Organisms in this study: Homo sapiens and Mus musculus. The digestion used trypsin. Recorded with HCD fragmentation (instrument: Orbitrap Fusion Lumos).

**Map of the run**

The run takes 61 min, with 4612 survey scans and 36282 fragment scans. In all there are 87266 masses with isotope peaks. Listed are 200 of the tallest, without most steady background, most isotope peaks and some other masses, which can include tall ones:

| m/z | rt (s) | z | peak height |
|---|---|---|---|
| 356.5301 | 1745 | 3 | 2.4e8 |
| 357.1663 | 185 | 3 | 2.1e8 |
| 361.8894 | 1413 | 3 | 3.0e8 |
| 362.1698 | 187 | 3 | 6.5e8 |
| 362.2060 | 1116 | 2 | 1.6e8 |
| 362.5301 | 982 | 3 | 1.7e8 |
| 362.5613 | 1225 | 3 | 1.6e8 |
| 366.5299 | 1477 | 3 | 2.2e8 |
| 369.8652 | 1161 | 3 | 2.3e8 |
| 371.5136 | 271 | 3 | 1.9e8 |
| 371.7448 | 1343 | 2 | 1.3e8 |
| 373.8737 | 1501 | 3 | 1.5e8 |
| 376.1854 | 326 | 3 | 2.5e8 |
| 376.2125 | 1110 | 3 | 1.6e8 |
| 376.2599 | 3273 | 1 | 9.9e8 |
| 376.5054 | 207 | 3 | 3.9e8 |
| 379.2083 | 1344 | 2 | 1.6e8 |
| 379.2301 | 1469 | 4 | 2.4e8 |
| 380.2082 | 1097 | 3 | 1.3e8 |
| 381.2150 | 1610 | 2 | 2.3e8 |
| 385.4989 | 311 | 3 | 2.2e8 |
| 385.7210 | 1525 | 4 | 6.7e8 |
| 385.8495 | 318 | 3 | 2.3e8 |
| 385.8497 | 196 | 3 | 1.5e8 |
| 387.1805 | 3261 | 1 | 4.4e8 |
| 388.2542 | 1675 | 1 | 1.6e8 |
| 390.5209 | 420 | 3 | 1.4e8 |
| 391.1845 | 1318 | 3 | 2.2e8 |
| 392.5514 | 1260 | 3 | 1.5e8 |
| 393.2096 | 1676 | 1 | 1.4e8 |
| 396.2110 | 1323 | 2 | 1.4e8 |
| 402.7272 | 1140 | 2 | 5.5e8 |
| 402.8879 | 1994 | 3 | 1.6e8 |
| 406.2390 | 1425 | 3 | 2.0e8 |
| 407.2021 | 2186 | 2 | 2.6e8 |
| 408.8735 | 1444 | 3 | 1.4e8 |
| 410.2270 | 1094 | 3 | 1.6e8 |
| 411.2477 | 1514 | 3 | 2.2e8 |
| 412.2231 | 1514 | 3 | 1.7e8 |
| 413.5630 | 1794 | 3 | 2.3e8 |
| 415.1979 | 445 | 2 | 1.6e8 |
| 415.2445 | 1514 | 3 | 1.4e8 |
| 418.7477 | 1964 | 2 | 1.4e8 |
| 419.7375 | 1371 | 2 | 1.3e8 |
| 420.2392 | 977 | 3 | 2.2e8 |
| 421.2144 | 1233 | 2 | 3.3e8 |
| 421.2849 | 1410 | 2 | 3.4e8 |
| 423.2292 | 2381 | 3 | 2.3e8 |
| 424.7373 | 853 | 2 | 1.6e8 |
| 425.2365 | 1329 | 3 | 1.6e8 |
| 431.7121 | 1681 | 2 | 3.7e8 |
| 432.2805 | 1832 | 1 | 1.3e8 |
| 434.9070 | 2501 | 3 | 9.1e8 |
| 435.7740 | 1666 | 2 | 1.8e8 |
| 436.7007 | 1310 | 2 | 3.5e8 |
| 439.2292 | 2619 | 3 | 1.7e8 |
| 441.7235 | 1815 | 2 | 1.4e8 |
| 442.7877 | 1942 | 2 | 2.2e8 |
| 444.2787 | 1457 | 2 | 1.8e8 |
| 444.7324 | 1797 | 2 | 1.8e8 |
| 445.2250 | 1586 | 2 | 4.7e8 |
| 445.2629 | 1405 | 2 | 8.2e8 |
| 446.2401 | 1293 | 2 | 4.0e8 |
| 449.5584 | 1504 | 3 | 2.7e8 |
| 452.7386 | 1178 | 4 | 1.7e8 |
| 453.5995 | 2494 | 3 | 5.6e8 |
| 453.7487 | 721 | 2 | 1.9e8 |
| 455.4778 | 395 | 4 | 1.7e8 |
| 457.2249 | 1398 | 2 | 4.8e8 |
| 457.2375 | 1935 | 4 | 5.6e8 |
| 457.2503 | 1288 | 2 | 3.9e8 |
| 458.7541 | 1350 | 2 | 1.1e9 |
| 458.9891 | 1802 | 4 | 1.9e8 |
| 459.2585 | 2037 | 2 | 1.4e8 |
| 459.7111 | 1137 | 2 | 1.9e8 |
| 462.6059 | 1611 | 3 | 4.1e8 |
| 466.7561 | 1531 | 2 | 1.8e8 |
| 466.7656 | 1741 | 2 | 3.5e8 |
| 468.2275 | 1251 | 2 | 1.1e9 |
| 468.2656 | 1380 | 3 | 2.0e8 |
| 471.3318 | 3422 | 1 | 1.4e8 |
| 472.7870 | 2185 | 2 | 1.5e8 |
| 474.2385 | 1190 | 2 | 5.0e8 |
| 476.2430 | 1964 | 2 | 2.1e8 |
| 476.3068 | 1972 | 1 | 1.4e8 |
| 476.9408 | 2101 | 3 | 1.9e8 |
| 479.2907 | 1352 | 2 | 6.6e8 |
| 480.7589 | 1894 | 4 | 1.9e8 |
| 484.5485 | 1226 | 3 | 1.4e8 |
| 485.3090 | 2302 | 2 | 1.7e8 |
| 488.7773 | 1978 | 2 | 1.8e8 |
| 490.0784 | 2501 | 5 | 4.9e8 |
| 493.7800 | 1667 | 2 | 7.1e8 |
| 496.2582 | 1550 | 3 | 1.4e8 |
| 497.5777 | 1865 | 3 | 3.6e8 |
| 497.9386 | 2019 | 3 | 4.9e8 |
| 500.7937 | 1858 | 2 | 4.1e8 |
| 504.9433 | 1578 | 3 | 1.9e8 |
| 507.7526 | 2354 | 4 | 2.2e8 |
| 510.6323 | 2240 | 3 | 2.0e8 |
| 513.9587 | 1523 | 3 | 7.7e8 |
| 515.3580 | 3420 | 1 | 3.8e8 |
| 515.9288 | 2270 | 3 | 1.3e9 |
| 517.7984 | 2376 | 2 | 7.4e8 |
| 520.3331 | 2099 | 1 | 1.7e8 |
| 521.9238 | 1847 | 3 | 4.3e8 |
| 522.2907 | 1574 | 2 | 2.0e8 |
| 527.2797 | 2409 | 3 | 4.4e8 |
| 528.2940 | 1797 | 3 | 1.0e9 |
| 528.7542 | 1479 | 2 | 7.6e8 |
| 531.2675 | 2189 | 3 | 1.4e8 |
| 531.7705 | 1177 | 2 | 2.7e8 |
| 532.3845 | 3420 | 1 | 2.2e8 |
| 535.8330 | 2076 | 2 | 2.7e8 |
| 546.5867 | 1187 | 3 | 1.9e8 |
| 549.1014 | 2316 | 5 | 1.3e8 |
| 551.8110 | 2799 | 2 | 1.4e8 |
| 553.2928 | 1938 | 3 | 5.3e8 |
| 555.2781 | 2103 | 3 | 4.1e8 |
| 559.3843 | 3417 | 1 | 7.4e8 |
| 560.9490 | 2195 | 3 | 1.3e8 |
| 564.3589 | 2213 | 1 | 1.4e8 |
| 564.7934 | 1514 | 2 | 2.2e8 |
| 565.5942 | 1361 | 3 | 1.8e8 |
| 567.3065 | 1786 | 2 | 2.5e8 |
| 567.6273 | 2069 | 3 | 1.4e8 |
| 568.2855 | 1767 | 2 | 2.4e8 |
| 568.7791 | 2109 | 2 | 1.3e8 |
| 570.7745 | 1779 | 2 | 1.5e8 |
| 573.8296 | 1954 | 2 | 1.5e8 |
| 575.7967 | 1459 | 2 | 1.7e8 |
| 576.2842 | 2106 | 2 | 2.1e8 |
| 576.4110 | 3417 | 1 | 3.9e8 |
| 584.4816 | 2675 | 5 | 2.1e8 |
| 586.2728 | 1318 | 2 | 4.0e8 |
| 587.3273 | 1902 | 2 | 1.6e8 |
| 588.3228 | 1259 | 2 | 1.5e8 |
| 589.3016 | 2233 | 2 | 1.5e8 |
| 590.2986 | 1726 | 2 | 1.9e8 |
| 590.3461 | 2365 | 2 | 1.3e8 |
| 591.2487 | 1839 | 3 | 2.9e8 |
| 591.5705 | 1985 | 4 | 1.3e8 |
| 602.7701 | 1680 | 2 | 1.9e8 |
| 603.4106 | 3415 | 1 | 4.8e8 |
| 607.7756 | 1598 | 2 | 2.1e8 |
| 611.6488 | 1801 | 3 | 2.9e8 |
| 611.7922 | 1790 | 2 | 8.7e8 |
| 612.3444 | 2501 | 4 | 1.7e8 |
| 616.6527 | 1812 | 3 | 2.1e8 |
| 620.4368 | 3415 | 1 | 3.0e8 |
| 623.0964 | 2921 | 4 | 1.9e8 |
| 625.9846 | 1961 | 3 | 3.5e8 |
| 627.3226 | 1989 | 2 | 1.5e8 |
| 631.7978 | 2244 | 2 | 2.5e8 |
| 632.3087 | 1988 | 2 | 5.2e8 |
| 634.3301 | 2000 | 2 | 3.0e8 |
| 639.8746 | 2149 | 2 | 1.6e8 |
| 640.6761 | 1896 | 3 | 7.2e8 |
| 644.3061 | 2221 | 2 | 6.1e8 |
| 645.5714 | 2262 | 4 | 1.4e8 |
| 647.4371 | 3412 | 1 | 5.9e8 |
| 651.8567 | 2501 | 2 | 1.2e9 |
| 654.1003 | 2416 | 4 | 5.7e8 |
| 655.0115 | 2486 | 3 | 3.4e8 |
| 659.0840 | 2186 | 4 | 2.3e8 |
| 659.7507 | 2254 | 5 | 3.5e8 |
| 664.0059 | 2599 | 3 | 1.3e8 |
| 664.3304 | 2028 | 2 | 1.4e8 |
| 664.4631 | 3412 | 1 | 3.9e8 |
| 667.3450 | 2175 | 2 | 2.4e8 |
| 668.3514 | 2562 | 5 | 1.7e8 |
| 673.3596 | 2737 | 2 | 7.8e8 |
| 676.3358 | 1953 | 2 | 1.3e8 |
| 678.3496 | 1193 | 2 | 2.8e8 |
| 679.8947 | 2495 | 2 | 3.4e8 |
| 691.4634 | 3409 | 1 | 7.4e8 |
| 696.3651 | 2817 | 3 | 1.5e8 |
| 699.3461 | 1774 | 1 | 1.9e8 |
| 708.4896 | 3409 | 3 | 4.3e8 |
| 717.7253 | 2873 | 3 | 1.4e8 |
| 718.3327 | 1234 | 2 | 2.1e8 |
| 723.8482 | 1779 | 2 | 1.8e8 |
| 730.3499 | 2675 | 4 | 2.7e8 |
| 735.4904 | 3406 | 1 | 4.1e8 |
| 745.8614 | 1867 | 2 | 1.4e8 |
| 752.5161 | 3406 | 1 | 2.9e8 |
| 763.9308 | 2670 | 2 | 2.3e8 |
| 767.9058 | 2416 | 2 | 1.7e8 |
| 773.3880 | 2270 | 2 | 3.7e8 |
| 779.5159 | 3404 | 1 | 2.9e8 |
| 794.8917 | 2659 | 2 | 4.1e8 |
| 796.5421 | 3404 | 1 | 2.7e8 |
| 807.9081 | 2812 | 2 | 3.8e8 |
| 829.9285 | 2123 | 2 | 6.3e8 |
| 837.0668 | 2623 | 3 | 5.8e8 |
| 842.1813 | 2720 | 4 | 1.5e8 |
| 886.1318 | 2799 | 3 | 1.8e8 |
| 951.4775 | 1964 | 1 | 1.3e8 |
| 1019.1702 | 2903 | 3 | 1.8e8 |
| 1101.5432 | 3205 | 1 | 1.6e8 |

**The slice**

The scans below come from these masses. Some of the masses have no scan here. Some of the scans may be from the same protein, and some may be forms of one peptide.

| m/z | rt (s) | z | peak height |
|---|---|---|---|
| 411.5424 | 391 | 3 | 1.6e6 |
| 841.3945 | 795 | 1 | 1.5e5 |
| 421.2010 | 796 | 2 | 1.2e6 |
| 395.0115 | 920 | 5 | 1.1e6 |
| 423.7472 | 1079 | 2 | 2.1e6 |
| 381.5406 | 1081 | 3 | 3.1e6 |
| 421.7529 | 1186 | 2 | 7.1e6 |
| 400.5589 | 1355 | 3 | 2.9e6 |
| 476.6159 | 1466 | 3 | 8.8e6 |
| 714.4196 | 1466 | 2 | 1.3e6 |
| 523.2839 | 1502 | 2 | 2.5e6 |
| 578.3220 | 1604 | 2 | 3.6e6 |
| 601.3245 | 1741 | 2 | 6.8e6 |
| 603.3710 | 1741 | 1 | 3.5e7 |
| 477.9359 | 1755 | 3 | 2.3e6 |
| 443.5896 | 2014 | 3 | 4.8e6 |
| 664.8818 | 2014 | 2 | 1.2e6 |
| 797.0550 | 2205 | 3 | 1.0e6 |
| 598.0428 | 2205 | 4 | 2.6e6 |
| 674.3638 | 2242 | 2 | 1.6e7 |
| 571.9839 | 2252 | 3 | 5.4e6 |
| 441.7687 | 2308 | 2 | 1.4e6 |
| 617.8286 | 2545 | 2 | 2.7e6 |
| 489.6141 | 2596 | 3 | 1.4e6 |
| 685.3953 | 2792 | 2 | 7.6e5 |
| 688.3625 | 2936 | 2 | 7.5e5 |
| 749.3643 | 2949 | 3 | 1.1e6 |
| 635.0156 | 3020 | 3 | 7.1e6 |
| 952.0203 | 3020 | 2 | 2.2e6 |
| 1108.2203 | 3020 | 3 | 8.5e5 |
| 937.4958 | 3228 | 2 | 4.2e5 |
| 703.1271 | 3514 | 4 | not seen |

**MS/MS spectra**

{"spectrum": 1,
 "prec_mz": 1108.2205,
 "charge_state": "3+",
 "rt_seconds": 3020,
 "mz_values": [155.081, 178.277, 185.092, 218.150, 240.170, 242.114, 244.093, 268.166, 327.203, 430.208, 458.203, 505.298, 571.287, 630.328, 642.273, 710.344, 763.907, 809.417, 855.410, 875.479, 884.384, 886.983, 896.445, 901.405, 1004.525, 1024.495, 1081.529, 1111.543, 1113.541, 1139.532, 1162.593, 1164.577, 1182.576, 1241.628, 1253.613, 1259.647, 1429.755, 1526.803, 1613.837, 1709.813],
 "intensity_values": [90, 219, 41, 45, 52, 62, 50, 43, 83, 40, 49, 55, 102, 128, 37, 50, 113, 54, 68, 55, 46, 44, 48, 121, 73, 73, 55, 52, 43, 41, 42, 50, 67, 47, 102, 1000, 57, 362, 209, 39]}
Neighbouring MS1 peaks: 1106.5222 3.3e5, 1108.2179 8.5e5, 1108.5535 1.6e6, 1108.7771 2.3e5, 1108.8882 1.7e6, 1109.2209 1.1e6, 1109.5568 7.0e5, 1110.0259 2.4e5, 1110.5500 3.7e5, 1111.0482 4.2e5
First choice: SPSWISENPLAANENVSPGIPSAEEQLSSIAK
Posterior probability: 99%
Source protein: Zinc finger protein ZFPM2 (ZFPM2, Q8WW38)
Labelled peaks: 1259.647 = y12, 1526.803 = y15, 1613.837 = y16, 630.328 = y12++, 901.405 = b8, 763.907 = y15++, 1253.613 = b12, 571.287 = b5, 155.081 = PG internal, 1004.525 = y9, 1182.576 = b11, 242.114 = SPG internal, 1429.755 = y14, 875.479 = y8, 505.298 = y5, 1111.543 = b10, 1164.577 = b11-H2O, 244.093 = EN internal, 458.203 = b4, 1241.628 = y12-H2O, 884.384 = b8-NH3, 218.150 = y2, 268.166 = PGI internal, 1162.593 = y11, 185.092 = b2, 430.208 = a4, 1709.813 = b16, 642.273 = PSAEEQ internal

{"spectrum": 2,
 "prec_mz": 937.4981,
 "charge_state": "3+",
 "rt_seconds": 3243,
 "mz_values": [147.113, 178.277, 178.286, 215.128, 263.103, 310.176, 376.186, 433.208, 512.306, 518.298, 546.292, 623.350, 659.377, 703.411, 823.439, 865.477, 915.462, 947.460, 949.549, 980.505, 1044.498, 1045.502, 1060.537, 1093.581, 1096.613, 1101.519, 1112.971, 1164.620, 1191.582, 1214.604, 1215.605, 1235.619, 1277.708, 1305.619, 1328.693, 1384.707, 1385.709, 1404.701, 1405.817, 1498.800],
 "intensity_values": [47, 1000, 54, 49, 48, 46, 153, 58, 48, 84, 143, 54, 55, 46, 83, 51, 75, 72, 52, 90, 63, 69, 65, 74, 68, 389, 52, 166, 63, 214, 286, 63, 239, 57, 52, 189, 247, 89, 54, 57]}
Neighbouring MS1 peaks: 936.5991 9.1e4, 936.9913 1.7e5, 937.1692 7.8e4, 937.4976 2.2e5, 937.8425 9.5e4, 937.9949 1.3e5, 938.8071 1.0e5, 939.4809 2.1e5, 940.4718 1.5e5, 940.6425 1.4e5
First choice: QLREYQELMNVKLALDIEIATYR as its M+1 isotope
Posterior probability: 90%
Source protein: Keratin, type II cytoskeletal 8 (KRT8, P05787) (or a close relative)
Labelled peaks: 1277.708 = y11, 1164.620 = y10, 980.505 = y8, 1404.701 = b11, 823.439 = b13++, 1093.581 = y9, 947.460 = b7, 1060.537 = b8, 1191.582 = b9, 1305.619 = b10, 1405.817 = y12, 623.350 = y5, 865.477 = y7, 703.411 = y12++

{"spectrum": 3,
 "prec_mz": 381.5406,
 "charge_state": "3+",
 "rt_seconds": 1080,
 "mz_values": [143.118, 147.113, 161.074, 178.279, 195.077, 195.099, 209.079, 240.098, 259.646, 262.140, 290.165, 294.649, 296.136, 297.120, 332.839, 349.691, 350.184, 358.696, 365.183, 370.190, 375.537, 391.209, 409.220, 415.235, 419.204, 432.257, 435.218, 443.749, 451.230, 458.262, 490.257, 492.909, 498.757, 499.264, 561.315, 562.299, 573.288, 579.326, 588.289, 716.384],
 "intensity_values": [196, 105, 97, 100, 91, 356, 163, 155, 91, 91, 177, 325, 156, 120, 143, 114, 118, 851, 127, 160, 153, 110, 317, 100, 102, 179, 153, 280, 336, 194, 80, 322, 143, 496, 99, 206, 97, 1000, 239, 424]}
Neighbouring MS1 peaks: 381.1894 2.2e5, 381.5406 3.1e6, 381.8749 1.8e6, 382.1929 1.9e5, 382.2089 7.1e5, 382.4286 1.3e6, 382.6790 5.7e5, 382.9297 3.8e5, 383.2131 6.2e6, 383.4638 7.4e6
First choice: QQGIHFREK
Posterior probability: 99%
Source protein: Zinc finger protein 655 (ZNF655, Q8N720)
Labelled peaks: 579.326 = y4, 358.696 = y5++, 499.264 = y8-NH3++, 716.384 = y5, 409.220 = b4-H2O, 443.749 = y7++, 562.299 = y4-NH3, 432.257 = y3, 290.165 = y4++, 296.136 = b3-H2O, 240.098 = b2-NH3, 375.537 = precursor-H2O+++, 498.757 = b8++, 297.120 = b3-NH3, 350.184 = y5-NH3++, 349.691 = y5-H2O++, 147.113 = y1, 415.235 = y6++, 561.315 = y4-H2O

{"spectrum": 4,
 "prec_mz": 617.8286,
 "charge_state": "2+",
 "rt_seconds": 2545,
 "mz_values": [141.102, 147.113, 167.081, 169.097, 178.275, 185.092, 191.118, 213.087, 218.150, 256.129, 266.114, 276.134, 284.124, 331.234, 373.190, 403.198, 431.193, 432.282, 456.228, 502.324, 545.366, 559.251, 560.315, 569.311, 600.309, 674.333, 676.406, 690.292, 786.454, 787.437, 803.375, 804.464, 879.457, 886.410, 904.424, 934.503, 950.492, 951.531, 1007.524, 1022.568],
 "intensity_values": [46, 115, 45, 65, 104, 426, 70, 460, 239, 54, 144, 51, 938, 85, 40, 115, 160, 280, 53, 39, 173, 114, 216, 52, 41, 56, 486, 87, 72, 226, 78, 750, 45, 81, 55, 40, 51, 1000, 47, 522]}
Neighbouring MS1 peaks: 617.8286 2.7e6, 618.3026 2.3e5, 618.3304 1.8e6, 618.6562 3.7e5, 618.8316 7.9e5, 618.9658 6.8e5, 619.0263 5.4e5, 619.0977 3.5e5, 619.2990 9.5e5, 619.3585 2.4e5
First choice: DPAFQMITIAK
Posterior probability: 99%
Source protein: Syntaxin-binding protein 4 (STXBP4, Q6ZWJ1)
Labelled peaks: 951.531 = y8, 284.124 = b3, 804.464 = y7, 1022.568 = y9, 676.406 = y6, 213.087 = b2, 185.092 = a2, 432.282 = y4, 218.150 = y2, 787.437 = y7-NH3, 560.315 = y10++, 545.366 = y5, 431.193 = b4, 266.114 = b3-H2O, 403.198 = a4, 147.113 = y1, 559.251 = b5, 690.292 = b6, 331.234 = y3, 886.410 = b8-H2O, 803.375 = b7, 786.454 = y7-H2O, 169.097 = PA internal, 904.424 = b8, 256.129 = a3, 276.134 = FQ internal, 141.102 = PA-CO internal, 934.503 = y8-NH3, 373.190 = QMI internal

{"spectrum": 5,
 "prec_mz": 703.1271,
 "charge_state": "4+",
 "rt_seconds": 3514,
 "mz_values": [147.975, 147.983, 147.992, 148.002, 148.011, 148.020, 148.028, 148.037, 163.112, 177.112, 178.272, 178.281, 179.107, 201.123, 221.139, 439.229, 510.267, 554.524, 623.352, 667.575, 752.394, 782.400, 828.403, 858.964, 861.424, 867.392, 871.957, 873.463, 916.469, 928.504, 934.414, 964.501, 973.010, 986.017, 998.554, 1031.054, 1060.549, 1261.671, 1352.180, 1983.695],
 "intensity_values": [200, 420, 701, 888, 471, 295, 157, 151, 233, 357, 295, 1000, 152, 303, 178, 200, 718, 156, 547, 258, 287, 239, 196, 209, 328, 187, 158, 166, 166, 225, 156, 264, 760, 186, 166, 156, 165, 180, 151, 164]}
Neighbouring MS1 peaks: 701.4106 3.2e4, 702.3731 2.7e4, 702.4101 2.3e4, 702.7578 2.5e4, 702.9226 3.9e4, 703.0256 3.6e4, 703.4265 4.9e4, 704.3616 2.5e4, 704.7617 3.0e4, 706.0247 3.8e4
First choice: QLREYQELMNVKLALDIEIATYR
Posterior probability: 90%
Source protein: Keratin, type II cytoskeletal 8 (KRT8, P05787) (or a close relative)
Labelled peaks: 973.010 = b16++, 510.267 = y4, 623.352 = y5, 752.394 = y6, 964.501 = b16-NH3++, 858.964 = b14++, 439.229 = y3, 1060.549 = b8

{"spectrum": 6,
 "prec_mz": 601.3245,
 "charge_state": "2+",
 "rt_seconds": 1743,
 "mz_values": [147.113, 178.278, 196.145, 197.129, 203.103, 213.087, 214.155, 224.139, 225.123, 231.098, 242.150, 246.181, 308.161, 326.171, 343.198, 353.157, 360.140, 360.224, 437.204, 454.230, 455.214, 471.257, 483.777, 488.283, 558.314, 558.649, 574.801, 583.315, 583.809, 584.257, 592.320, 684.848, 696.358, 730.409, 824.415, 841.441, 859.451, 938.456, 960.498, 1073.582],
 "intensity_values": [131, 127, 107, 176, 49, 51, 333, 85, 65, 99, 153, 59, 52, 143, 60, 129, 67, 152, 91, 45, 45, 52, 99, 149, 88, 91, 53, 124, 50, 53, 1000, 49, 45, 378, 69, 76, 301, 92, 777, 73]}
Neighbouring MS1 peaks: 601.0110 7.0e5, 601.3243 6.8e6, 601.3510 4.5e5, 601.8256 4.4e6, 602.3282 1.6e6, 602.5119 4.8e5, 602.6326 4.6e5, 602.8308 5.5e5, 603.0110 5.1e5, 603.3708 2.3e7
First choice: QLTEELQNVK
Posterior probability: 99%
Source protein: Syntaxin-binding protein 4 (STXBP4, Q6ZWJ1)
Labelled peaks: 592.320 = precursor-H2O++, 960.498 = y8, 730.409 = y6, 214.155 = a2, 859.451 = y7, 242.150 = b2, 360.224 = y3, 488.283 = y4, 326.171 = b3-NH3, 147.113 = y1, 231.098 = TE internal, 938.456 = b8-H2O, 224.139 = b2-H2O, 841.441 = y7-H2O, 1073.582 = y9, 824.415 = b7-H2O, 360.140 = TEE internal, 225.123 = b2-NH3, 343.198 = b3, 246.181 = y2, 584.257 = b5-NH3, 471.257 = y4-NH3, 213.087 = TE-H2O internal, 203.103 = TE-CO internal, 454.230 = b4-H2O, 455.214 = b4-NH3, 696.358 = b6-H2O

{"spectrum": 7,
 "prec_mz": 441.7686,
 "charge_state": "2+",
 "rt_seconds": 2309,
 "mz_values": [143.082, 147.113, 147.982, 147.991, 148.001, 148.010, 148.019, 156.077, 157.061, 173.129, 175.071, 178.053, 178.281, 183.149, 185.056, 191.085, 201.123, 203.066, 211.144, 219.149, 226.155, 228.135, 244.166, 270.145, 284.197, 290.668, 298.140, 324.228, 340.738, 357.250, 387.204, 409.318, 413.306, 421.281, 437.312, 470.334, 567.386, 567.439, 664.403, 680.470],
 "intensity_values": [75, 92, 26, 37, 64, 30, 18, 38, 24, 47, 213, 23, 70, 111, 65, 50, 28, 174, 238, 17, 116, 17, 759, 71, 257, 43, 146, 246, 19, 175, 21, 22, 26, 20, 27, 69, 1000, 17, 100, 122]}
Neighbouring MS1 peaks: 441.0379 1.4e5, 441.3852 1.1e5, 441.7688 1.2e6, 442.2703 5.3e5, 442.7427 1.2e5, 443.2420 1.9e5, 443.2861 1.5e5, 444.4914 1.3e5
First choice: DSLPLLPK
Posterior probability: 99%
Source protein: Zinc finger protein ZFPM2 (ZFPM2, Q8WW38)
Labelled peaks: 567.386 = y5, 244.166 = y2, 284.197 = y5++, 324.228 = LPL internal, 211.144 = LP internal, 175.071 = a2, 357.250 = y3, 203.066 = b2, 298.140 = b3-H2O, 680.470 = y6, 226.155 = y2-H2O, 183.149 = LP-CO internal, 147.113 = y1, 470.334 = y4, 185.056 = b2-H2O, 173.129 = SL-CO internal, 201.123 = SL internal, 437.312 = LPLL internal, 421.281 = PLLP internal, 340.738 = y6++

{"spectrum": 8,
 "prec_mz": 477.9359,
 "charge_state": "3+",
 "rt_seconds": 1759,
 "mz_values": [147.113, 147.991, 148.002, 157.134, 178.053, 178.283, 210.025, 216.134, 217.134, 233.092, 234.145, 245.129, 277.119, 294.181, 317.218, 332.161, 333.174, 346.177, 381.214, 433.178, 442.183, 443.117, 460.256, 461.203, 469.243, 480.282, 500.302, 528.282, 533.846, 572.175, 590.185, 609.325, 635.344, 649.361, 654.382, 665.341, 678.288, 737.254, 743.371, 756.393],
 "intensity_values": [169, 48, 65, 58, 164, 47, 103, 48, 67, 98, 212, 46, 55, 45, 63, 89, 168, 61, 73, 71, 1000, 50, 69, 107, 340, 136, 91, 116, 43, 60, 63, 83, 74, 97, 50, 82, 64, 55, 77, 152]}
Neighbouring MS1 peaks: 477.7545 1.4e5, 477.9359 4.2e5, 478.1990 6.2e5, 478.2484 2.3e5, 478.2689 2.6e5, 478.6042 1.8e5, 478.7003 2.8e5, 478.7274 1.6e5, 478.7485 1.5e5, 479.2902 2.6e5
First choice: RIMVLDC[+57.0215]QLRK
Posterior probability: 60%
Source protein: Syntaxin-binding protein 4 (STXBP4, Q6ZWJ1), if the peptide is right
Labelled peaks: 147.113 = y1, 500.302 = b4

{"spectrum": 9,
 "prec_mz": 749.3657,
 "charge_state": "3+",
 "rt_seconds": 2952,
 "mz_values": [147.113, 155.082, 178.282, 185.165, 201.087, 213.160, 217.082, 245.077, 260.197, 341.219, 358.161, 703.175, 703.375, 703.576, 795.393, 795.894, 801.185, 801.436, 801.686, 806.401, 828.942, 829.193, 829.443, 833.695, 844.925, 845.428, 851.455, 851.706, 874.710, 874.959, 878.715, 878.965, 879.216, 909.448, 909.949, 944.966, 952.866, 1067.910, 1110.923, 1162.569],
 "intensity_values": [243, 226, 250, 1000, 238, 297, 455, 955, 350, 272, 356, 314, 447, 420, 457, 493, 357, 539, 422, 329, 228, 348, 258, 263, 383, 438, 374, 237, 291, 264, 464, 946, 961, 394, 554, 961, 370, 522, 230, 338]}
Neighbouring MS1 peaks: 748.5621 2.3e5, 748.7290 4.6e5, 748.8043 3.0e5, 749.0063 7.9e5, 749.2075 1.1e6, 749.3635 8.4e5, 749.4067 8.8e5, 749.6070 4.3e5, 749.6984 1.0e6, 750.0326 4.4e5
First choice: DEIAEVANEIENLGSTEERK
Posterior probability: 90%
Source protein: Cytohesin-1 (CYTH1, Q15438)
Labelled peaks: 944.966 = y17++, 245.077 = b2, 909.949 = y16++ isotope, 795.894 = y14++ isotope, 795.393 = y14++, 217.082 = a2, 845.428 = y15++ isotope, 909.448 = y16++, 844.925 = y15++, 358.161 = b3, 1162.569 = y10, 806.401 = y7, 147.113 = y1

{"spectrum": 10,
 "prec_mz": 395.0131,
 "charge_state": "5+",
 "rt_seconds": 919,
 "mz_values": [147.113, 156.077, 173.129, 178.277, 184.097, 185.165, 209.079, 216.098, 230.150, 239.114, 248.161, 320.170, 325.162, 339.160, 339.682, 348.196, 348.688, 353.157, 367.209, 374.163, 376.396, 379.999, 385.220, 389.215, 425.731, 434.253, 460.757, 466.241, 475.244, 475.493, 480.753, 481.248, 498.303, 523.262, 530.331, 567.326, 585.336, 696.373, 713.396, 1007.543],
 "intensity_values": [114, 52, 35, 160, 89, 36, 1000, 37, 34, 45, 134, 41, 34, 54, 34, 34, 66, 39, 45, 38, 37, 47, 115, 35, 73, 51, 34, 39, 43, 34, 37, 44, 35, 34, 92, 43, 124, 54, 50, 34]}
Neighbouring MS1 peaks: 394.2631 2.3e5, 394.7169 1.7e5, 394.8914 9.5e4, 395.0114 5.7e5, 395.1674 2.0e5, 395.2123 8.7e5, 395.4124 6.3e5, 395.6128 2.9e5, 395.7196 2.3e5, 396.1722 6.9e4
First choice: NSSQRAHLVQHQSIHTK
Posterior probability: 90%
Source protein: Zinc finger protein 655 (ZNF655, Q8N720)
Labelled peaks: 248.161 = y2, 585.336 = y5, 385.220 = y3, 147.113 = y1, 425.731 = y7++, 348.688 = y6-NH3++, 696.373 = y6-NH3, 713.396 = y6, 367.209 = y3-H2O, 481.248 = y8-NH3++, 567.326 = y5-H2O, 466.241 = HQSI internal, 353.157 = HQS internal, 480.753 = y8-H2O++, 498.303 = y4, 230.150 = y2-H2O, 348.196 = y6-H2O++

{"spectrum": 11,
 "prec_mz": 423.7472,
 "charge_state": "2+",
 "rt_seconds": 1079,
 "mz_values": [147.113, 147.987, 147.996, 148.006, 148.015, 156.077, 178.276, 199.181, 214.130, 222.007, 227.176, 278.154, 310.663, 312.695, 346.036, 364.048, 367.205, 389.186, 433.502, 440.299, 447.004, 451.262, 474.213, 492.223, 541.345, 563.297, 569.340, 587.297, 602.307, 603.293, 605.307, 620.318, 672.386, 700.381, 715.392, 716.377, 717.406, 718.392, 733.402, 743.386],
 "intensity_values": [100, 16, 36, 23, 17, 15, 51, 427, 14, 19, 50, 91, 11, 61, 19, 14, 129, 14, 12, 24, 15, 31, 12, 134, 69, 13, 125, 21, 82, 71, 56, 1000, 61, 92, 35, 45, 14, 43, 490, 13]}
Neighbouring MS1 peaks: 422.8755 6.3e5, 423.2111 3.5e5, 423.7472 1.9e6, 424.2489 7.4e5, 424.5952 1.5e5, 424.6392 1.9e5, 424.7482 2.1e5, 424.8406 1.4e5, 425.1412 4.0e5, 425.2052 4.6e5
First choice: LIGREMK
Posterior probability: 99%
Source protein: Zinc finger CCHC domain-containing protein 17 (ZCCHC17, Q9NP64)
Labelled peaks: 620.318 = y5, 733.402 = y6, 199.181 = a2, 367.205 = y6++, 569.340 = b5, 147.113 = y1, 700.381 = b6, 278.154 = y2, 602.307 = y5-H2O, 603.293 = y5-NH3, 541.345 = a5, 672.386 = a6, 227.176 = b2, 716.377 = y6-NH3, 715.392 = y6-H2O, 440.299 = b4, 214.130 = GR internal, 389.186 = y3-H2O, 563.297 = y4, 474.213 = GREM internal, 310.663 = y5++

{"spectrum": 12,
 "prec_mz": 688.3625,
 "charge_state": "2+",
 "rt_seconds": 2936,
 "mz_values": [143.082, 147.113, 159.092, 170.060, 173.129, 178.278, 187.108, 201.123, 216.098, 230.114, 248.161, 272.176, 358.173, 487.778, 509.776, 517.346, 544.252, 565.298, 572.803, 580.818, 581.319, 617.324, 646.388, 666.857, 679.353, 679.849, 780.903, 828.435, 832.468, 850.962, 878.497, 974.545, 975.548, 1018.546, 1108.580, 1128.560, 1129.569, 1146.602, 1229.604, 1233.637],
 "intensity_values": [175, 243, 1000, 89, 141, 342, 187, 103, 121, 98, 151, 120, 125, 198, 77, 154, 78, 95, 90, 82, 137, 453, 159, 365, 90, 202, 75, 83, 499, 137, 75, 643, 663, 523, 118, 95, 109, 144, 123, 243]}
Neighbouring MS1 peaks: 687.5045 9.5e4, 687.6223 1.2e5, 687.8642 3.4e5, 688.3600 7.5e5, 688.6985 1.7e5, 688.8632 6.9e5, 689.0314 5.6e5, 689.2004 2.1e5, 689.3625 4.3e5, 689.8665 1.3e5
First choice: [+43.0058]-VSQWWERLTK
Posterior probability: 85%
Source protein: Very-long-chain (3R)-3-hydroxyacyl-CoA dehydratase 3 (HACD3, Q9P035)
Labelled peaks: 159.092 = imm W, 1018.546 = y7, 832.468 = y6, 617.324 = y9++, 1233.637 = y9, 147.113 = y1, 679.849 = precursor-NH3++, 143.082 = b1, 646.388 = y5, 517.346 = y4, 248.161 = y2, 1146.602 = y8, 358.173 = b3, 1229.604 = b9, 216.098 = SQ internal, 1129.569 = y8-NH3, 230.114 = b2, 1128.560 = b8, 565.298 = y8-NH3++, 679.353 = precursor-H2O++, 544.252 = b4, 509.776 = y7++

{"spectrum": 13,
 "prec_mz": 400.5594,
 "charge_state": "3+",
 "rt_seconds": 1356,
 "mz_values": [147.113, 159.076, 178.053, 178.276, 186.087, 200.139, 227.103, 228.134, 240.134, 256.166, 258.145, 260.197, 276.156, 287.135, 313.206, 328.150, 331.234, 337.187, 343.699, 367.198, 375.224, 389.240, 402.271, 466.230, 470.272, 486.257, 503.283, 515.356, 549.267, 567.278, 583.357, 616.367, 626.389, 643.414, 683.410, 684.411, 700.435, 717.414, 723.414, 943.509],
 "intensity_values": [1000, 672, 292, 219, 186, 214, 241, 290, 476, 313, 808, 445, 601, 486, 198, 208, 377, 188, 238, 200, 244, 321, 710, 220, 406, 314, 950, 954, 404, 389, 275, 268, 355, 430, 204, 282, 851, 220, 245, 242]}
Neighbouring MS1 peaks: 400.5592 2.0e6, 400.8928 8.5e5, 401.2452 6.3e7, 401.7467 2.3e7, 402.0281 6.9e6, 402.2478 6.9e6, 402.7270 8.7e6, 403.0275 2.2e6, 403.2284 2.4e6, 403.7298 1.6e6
First choice: QKPETLNLEK
Posterior probability: 99%
Source protein: Spindle and centriole-associated protein 1 (SPICE1, Q8N0Z3)
Labelled peaks: 147.113 = y1, 503.283 = y4, 258.145 = y2-H2O, 276.156 = y2, 240.134 = b2-NH3, 567.278 = b5-NH3, 389.240 = y3, 486.257 = y4-NH3, 616.367 = y5, 943.509 = y8, 466.230 = b4-NH3, 717.414 = y6, 328.150 = PET internal, 337.187 = b3-NH3
Looks chimeric with: TGQLAAIK, 2+, precursor 401.25. Ions: 159.076 = b2, 260.197 = y2, 287.135 = b3, 331.234 = y3, 402.271 = y4, 515.356 = y5, 643.414 = y6, 700.435 = y7

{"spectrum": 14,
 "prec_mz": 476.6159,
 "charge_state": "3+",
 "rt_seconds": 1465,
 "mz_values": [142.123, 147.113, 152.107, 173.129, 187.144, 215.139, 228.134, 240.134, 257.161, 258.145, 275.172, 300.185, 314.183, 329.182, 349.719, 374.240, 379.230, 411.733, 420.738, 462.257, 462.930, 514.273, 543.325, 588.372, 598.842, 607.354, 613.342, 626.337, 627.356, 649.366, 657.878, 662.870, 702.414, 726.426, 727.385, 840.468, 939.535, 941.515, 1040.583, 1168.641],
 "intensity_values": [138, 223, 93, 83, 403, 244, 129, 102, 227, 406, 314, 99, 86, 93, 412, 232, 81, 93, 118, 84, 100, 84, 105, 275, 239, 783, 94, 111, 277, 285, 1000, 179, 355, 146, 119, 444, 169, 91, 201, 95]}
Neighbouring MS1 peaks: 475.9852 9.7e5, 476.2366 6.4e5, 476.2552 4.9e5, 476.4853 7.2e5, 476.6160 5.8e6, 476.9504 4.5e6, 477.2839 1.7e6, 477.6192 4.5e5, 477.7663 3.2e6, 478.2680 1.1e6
First choice: LTQRQVNITVQK
Posterior probability: 99%
Source protein: Very-long-chain (3R)-3-hydroxyacyl-CoA dehydratase 3 (HACD3, Q9P035)
Labelled peaks: 657.878 = y11++, 607.354 = y10++, 840.468 = b7, 258.145 = y2-NH3, 187.144 = a2, 702.414 = y6, 275.172 = y2, 649.366 = y11-NH3++, 627.356 = b5, 588.372 = y5, 215.139 = b2, 598.842 = y10-NH3++, 374.240 = y3, 257.161 = y2-H2O, 147.113 = y1, 726.426 = b6, 228.134 = QV internal, 420.738 = b7++, 543.325 = y9++, 411.733 = b7-H2O++, 329.182 = NIT internal, 314.183 = b5++, 514.273 = TQRQ internal

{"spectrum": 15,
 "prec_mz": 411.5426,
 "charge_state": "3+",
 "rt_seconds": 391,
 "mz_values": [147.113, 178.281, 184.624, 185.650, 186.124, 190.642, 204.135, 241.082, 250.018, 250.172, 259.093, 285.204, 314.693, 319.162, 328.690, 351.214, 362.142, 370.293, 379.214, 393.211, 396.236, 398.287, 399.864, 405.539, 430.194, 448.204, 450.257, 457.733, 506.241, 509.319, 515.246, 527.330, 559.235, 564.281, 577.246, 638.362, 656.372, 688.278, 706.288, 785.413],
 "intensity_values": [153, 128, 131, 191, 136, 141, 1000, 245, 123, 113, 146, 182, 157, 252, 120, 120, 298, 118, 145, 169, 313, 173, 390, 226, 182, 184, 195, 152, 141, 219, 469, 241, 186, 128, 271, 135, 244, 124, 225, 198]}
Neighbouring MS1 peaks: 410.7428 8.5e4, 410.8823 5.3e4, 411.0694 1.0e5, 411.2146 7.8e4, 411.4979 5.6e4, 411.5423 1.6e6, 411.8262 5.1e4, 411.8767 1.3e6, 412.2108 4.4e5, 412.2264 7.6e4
First choice: RKLEEEEDGK
Posterior probability: 99%
Source protein: DNA topoisomerase 1 (TOP1, P11387)
Labelled peaks: 204.135 = y2, 515.246 = b8++, 577.246 = y5, 319.162 = y3, 241.082 = EE-H2O internal, 656.372 = b5, 527.330 = b4, 405.539 = precursor-H2O+++, 706.288 = y6, 509.319 = b4-H2O, 785.413 = b6, 559.235 = y5-H2O, 448.204 = y4, 430.194 = y4-H2O, 285.204 = b2, 398.287 = b3, 393.211 = b6++, 147.113 = y1, 457.733 = b7++, 259.093 = EE internal, 506.241 = b8-H2O++, 190.642 = b3-H2O++, 186.124 = y2-H2O, 638.362 = b5-H2O, 688.278 = y6-H2O, 328.690 = b5++, 370.293 = a3

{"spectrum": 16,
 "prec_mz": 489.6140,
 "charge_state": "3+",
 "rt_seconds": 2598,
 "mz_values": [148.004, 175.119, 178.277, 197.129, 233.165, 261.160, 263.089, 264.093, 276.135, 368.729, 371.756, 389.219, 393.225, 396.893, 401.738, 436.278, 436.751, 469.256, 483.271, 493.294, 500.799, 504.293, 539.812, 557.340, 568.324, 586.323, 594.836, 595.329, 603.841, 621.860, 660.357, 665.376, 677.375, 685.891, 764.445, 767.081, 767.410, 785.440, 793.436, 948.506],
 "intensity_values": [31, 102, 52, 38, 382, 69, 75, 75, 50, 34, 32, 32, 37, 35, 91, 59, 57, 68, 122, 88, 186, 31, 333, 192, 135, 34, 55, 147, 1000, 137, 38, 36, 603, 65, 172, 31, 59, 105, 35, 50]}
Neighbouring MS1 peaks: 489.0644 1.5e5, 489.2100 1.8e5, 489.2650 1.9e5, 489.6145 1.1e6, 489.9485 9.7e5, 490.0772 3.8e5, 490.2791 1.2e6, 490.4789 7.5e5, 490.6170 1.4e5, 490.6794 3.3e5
First choice: LFQLYPRNFLR
Posterior probability: 99%
Source protein: Large ribosomal subunit protein mL41 (MRPL41, Q8IXM3)
Labelled peaks: 603.841 = y9++, 677.375 = y10++, 233.165 = a2, 539.812 = y8++, 595.329 = y9-NH3++, 483.271 = y7++, 785.440 = y6-NH3, 175.119 = y1, 401.738 = y6++, 261.160 = b2, 948.506 = y7-NH3, 276.135 = FQ internal, 393.225 = y6-NH3++, 389.219 = b3
Looks chimeric with: FIAHVPVPSQQEIEEALVRRK, 5+, precursor 490.08. Ions: 469.256 = b4, 568.324 = b5, 665.376 = b6, 764.445 = b7

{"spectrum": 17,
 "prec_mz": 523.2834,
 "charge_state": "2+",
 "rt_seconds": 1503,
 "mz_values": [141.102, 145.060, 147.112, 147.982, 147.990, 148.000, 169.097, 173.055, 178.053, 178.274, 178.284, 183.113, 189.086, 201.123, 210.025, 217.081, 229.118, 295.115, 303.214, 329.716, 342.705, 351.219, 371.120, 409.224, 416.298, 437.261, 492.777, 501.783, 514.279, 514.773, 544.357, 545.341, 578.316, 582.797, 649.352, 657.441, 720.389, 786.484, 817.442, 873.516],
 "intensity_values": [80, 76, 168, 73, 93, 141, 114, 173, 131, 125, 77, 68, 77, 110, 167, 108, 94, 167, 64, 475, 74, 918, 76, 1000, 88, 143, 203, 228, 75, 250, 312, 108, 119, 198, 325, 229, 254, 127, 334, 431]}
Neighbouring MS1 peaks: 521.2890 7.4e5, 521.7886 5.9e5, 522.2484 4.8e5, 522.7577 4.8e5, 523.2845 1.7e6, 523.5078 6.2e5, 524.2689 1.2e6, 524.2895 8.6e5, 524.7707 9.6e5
First choice: [+43.0058]-ESEIQLRK
Posterior probability: 90%
Source protein: Spindle and centriole-associated protein 1 (SPICE1, Q8N0Z3)
Labelled peaks: 873.516 = y7, 544.357 = y4, 514.773 = precursor-NH3++, 657.441 = y5, 173.055 = b1, 147.112 = y1, 437.261 = y7++, 786.484 = y6, 416.298 = y3, 371.120 = b3-H2O, 145.060 = a1, 514.279 = precursor-H2O++, 303.214 = y2

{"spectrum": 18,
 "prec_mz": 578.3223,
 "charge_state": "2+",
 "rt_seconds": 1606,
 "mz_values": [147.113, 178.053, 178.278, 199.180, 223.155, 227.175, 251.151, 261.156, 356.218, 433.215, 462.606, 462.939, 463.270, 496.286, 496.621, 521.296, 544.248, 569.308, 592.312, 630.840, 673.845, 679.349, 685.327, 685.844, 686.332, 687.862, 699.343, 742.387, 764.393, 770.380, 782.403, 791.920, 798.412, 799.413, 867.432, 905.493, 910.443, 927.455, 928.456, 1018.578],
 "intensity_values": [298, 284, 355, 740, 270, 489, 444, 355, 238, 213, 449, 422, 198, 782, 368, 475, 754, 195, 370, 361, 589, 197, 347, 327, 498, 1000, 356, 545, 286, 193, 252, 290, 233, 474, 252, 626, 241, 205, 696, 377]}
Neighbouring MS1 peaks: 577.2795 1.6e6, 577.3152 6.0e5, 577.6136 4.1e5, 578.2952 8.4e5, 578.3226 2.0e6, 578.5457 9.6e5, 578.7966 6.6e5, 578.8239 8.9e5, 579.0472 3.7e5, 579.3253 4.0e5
First choice: HLETSLTINK
Posterior probability: 99%
Source protein: Zinc finger protein ZFPM2 (ZFPM2, Q8WW38)
Labelled peaks: 905.493 = y8, 251.151 = b2, 1018.578 = y9, 261.156 = y2, 147.113 = y1, 764.393 = b7-H2O, 223.155 = a2, 782.403 = b7

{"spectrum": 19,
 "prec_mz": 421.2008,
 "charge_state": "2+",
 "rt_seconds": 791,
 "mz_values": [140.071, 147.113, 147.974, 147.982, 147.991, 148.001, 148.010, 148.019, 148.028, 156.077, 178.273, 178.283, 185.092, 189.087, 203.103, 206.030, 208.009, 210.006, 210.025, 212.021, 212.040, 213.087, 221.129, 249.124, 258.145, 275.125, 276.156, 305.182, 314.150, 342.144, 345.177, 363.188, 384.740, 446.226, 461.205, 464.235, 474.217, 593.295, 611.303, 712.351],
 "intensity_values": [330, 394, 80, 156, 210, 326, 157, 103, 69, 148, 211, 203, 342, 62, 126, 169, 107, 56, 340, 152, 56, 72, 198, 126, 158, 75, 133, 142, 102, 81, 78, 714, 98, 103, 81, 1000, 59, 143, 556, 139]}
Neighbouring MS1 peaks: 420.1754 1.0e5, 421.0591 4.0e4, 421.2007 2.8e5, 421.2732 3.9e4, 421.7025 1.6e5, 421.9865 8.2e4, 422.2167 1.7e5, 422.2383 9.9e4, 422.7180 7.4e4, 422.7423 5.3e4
First choice: ETFTSEK
Posterior probability: 99%
Source protein: Zinc finger protein 655 (ZNF655, Q8N720)
Labelled peaks: 464.235 = y4, 363.188 = y3, 611.303 = y5, 147.113 = y1, 221.129 = TF-CO internal, 258.145 = y2-H2O, 593.295 = y5-H2O, 712.351 = y6, 276.156 = y2, 203.103 = a2, 249.124 = TF internal, 446.226 = y4-H2O, 461.205 = b4-H2O, 345.177 = y3-H2O, 213.087 = b2-H2O, 189.087 = TS internal

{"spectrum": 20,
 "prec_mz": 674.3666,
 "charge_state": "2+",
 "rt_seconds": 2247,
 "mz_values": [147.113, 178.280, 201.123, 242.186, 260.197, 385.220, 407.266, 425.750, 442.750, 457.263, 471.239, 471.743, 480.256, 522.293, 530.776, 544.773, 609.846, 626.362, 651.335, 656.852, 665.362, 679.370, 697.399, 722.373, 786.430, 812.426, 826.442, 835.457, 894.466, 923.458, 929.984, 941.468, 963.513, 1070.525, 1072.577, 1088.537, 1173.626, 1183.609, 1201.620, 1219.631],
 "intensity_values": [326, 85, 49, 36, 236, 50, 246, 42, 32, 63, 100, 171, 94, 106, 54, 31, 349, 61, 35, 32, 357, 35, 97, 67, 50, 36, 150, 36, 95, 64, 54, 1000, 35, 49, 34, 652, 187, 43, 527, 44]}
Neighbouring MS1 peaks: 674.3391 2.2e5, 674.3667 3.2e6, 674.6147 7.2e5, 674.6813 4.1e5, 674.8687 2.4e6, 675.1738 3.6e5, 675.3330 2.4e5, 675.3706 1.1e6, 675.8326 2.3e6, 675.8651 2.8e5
First choice: EVRQLAEDFLK
Posterior probability: 99%
Source protein: Probable ATP-dependent RNA helicase DDX5 (DDX5, P17844)
Labelled peaks: 941.468 = b8, 1088.537 = b9, 1201.620 = b10, 665.362 = precursor-H2O++, 609.846 = y10++, 147.113 = y1, 407.266 = y3, 260.197 = y2, 1173.626 = a10, 826.442 = b7, 522.293 = y4, 471.239 = b8++, 697.399 = b6, 722.373 = y6, 923.458 = b8-H2O, 626.362 = b5, 385.220 = b3, 201.123 = a2, 1070.525 = b9-H2O, 1183.609 = b10-H2O, 242.186 = y2-H2O, 835.457 = y7, 963.513 = y8, 651.335 = y5, 544.773 = b9++

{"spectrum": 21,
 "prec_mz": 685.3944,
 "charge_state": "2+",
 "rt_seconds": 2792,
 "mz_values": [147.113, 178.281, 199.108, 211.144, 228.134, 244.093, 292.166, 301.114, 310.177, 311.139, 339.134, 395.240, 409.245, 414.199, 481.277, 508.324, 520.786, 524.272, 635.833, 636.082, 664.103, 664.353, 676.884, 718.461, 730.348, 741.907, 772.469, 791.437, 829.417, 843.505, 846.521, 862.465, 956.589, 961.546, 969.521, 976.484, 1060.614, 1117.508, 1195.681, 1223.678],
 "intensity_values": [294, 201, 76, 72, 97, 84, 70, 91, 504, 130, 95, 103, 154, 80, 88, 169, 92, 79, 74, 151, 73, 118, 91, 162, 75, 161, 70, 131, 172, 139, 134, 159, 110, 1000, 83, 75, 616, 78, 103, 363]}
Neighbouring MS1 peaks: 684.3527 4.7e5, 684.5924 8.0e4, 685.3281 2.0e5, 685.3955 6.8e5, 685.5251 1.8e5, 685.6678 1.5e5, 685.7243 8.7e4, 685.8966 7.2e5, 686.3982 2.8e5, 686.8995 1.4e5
First choice: [+43.0058]-QELLADIQRLK
Posterior probability: 90%
Source protein: Cytohesin-1 (CYTH1, Q15438)
Labelled peaks: 1223.678 = b10, 147.113 = y1, 843.505 = y7, 956.589 = y8, 1195.681 = a10, 301.114 = b2, 676.884 = precursor-NH3++, 414.199 = b3, 772.469 = y6

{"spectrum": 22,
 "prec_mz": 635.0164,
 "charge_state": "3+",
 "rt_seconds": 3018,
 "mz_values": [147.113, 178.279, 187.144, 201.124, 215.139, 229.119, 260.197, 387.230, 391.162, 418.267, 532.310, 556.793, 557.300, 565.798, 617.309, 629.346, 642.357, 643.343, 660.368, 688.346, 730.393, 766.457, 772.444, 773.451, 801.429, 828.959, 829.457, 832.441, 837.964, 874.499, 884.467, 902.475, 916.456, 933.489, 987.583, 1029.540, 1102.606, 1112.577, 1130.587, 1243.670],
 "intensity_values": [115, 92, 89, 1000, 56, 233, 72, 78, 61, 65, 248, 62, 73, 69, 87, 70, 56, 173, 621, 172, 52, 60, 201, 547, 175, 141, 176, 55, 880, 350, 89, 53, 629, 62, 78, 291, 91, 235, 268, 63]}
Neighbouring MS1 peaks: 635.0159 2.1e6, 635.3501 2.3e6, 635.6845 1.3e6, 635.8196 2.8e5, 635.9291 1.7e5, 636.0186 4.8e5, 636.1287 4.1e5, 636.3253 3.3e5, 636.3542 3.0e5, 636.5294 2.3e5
First choice: DIMTRIADLTLQNSAIK
Posterior probability: 99%
Source protein: Spindle and centriole-associated protein 1 (SPICE1, Q8N0Z3)
Labelled peaks: 201.124 = a2, 837.964 = y15++, 916.456 = b8, 660.368 = y6, 773.451 = y7, 874.499 = y8, 1029.540 = b9, 1130.587 = b10, 532.310 = y5, 1112.577 = b10-H2O, 229.119 = b2, 772.444 = y14++, 829.457 = y15-NH3++, 801.429 = b7, 643.343 = y6-NH3, 828.959 = y15-H2O++, 147.113 = y1, 1102.606 = y10, 187.144 = LT-CO internal, 617.309 = b5, 387.230 = y7++, 987.583 = y9, 557.300 = b10-H2O++ isotope, 260.197 = y2, 629.346 = precursor-NH3+++, 565.798 = b10++, 418.267 = y4, 1243.670 = b11, 556.793 = b10-H2O++, 642.357 = y6-H2O, 215.139 = LT internal, 730.393 = b6

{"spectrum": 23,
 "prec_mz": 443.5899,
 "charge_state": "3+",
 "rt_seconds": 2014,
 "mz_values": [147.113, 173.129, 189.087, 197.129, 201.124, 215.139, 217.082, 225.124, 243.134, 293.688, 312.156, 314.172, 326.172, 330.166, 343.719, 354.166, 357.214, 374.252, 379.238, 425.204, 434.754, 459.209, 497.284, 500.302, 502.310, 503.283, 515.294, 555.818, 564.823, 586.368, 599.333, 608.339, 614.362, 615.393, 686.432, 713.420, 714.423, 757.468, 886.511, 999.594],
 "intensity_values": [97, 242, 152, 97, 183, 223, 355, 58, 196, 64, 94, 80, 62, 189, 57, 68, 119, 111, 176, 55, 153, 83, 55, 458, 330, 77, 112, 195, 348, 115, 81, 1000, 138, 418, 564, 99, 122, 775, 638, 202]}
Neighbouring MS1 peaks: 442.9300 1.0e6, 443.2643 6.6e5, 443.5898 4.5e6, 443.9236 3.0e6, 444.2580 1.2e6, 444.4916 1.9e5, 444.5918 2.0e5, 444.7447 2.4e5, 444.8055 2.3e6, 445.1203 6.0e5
First choice: LSELEAALQRAK
Posterior probability: 99%
Source protein: Keratin, type II cytoskeletal 8 (KRT8, P05787) (or a close relative)
Labelled peaks: 608.339 = y11++, 757.468 = y7, 886.511 = y8, 686.432 = y6, 500.302 = y9++, 615.393 = y5, 217.082 = SE internal, 564.823 = y10++, 502.310 = y4, 173.129 = a2, 215.139 = EL-CO internal, 999.594 = y9, 243.134 = EL internal, 555.818 = y10-H2O++, 330.166 = b3, 201.124 = b2, 379.238 = y7++, 434.754 = y8-H2O++, 189.087 = SE-CO internal, 374.252 = y3, 147.113 = y1, 312.156 = b3-H2O, 459.209 = SELE internal, 599.333 = y11-H2O++, 314.172 = LEA internal, 225.124 = EL-H2O internal, 343.719 = y6++

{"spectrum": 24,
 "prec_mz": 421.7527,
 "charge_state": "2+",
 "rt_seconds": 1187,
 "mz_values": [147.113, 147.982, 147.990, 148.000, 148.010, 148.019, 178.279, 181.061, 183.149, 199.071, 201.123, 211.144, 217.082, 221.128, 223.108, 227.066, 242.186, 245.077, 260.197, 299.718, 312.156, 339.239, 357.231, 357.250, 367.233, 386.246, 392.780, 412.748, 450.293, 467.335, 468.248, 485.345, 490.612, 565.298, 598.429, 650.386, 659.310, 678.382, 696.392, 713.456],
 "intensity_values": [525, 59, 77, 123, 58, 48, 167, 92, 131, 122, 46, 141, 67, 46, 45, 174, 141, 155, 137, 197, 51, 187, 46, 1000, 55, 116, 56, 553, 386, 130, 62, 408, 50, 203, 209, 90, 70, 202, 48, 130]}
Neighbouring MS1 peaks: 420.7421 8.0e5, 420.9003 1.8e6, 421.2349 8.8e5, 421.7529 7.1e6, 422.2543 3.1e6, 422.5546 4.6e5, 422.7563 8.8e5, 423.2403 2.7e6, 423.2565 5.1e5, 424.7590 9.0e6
First choice: EDIKPLK
Posterior probability: 99%
Source protein: DNA topoisomerase 1 (TOP1, P11387)
Labelled peaks: 357.250 = y3, 412.748 = precursor-H2O++, 147.113 = y1, 485.345 = y4, 598.429 = y5, 565.298 = b5-H2O, 678.382 = b6-H2O, 299.718 = y5++, 339.239 = y3-H2O, 227.066 = b2-H2O, 245.077 = b2, 242.186 = y2-H2O, 211.144 = PL internal, 260.197 = y2, 183.149 = PL-CO internal, 713.456 = y6, 467.335 = y4-H2O, 217.082 = a2, 468.248 = b4-H2O, 696.392 = b6, 357.231 = y6++

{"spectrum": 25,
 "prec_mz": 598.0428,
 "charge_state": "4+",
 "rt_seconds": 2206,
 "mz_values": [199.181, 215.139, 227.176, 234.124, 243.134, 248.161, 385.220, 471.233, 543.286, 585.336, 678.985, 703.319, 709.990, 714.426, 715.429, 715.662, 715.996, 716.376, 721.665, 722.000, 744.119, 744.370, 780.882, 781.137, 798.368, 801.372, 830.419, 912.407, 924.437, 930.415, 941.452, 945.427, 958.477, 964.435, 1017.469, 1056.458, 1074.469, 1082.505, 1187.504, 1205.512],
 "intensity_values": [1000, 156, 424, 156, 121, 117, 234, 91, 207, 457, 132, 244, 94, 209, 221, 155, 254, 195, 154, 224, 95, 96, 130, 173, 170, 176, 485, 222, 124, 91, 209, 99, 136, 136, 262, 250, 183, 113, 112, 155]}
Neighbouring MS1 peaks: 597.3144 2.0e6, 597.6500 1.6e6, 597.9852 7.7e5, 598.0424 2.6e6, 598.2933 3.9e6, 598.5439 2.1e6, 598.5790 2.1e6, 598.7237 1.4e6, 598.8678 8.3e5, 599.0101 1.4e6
First choice: LLEGEESRLESGMQNMSIHTK
Posterior probability: 90%
Source protein: Keratin, type II cytoskeletal 8 (KRT8, P05787) (or a close relative)
Labelled peaks: 199.181 = a2, 830.419 = y7, 585.336 = y5, 227.176 = b2, 1017.469 = y18++, 385.220 = y3, 722.000 = y19+++ isotope, 941.452 = y8-NH3, 716.376 = y6, 215.139 = LE-CO internal, 721.665 = y19+++, 958.477 = y8, 924.437 = y16++, 243.134 = LE internal, 248.161 = y2, 471.233 = y8-NH3++

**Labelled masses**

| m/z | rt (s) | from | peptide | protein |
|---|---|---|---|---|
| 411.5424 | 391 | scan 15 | RKLEEEEDGK | TOP1 |
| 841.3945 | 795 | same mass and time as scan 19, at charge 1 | ETFTSEK | ZNF655 |
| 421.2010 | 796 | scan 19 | ETFTSEK | ZNF655 |
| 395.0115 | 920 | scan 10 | NSSQRAHLVQHQSIHTK | ZNF655 |
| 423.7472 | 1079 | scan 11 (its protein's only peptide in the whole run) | LIGREMK | ZCCHC17 (rests on one peptide) |
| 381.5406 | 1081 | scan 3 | QQGIHFREK | ZNF655 |
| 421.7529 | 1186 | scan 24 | EDIKPLK | TOP1 |
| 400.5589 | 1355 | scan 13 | QKPETLNLEK | SPICE1 |
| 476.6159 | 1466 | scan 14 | LTQRQVNITVQK | HACD3 |
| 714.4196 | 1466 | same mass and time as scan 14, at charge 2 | LTQRQVNITVQK | HACD3 |
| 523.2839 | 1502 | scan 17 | [+43.0058]-ESEIQLRK | SPICE1 |
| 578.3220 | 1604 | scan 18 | HLETSLTINK | ZFPM2 |
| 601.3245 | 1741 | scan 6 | QLTEELQNVK | STXBP4 |
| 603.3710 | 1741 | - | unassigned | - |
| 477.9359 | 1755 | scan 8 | RIMVLDC[+57.0215]QLRK (uncertain) | STXBP4, if the peptide is right |
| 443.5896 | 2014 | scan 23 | LSELEAALQRAK | KRT8 (or a close relative) |
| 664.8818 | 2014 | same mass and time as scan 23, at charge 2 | LSELEAALQRAK | KRT8 (or a close relative) |
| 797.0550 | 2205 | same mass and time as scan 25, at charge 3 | LLEGEESRLESGMQNMSIHTK | KRT8 (or a close relative) |
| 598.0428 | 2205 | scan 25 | LLEGEESRLESGMQNMSIHTK | KRT8 (or a close relative) |
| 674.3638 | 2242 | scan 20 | EVRQLAEDFLK | DDX5 |
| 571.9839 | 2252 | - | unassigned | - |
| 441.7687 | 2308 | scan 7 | DSLPLLPK | ZFPM2 |
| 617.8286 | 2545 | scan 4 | DPAFQMITIAK | STXBP4 |
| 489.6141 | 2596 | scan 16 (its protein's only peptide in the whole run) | LFQLYPRNFLR | MRPL41 (rests on one peptide) |
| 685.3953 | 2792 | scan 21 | [+43.0058]-QELLADIQRLK | CYTH1 |
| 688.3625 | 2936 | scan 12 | [+43.0058]-VSQWWERLTK | HACD3 |
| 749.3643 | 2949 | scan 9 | DEIAEVANEIENLGSTEERK | CYTH1 |
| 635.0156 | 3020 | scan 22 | DIMTRIADLTLQNSAIK | SPICE1 |
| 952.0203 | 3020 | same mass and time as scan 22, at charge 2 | DIMTRIADLTLQNSAIK | SPICE1 |
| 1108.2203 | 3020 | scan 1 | SPSWISENPLAANENVSPGIPSAEEQLSSIAK | ZFPM2 |
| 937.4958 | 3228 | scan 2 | QLREYQELMNVKLALDIEIATYR as its M+1 isotope | KRT8 (or a close relative) |
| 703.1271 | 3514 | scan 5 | QLREYQELMNVKLALDIEIATYR | KRT8 (or a close relative) |

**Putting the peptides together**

- Scans 1, 7 and 18: 3 peptides of Zinc finger protein ZFPM2 (ZFPM2, Q8WW38). These scans cover residues 798-807, 1030-1037 and 1075-1106 of its 1151 residues.
- Scans 2, 5, 23 and 25: 3 peptides of Keratin, type II cytoskeletal 8 (KRT8, P05787). These scans cover residues 353-364, 370-392 and 394-414 of its 483 residues.
- Scans 3, 10 and 19: 3 peptides of Zinc finger protein 655 (ZNF655, Q8N720). These scans cover residues 121-127, 370-378 and 472-488 of its 491 residues.
- Scans 4 and 6: 2 peptides of Syntaxin-binding protein 4 (STXBP4, Q6ZWJ1). These scans cover residues 17-27 and 327-336 of its 553 residues. Scan 8 may belong here too.
- Scans 9 and 21: 2 peptides of Cytohesin-1 (CYTH1, Q15438). These scans cover residues 28-58 of its 398 residues.
- Scans 12 and 14: 2 peptides of Very-long-chain (3R)-3-hydroxyacyl-CoA dehydratase 3 (HACD3, Q9P035). These scans cover residues 73-84 and 86-95 of its 362 residues.
- Scans 13, 17 and 22: 3 peptides of Spindle and centriole-associated protein 1 (SPICE1, Q8N0Z3). These scans cover residues 80-89, 385-392 and 667-683 of its 855 residues.
- Scans 15 and 24: 2 peptides of DNA topoisomerase 1 (TOP1, P11387). These scans cover residues 131-137 and 163-172 of its 765 residues.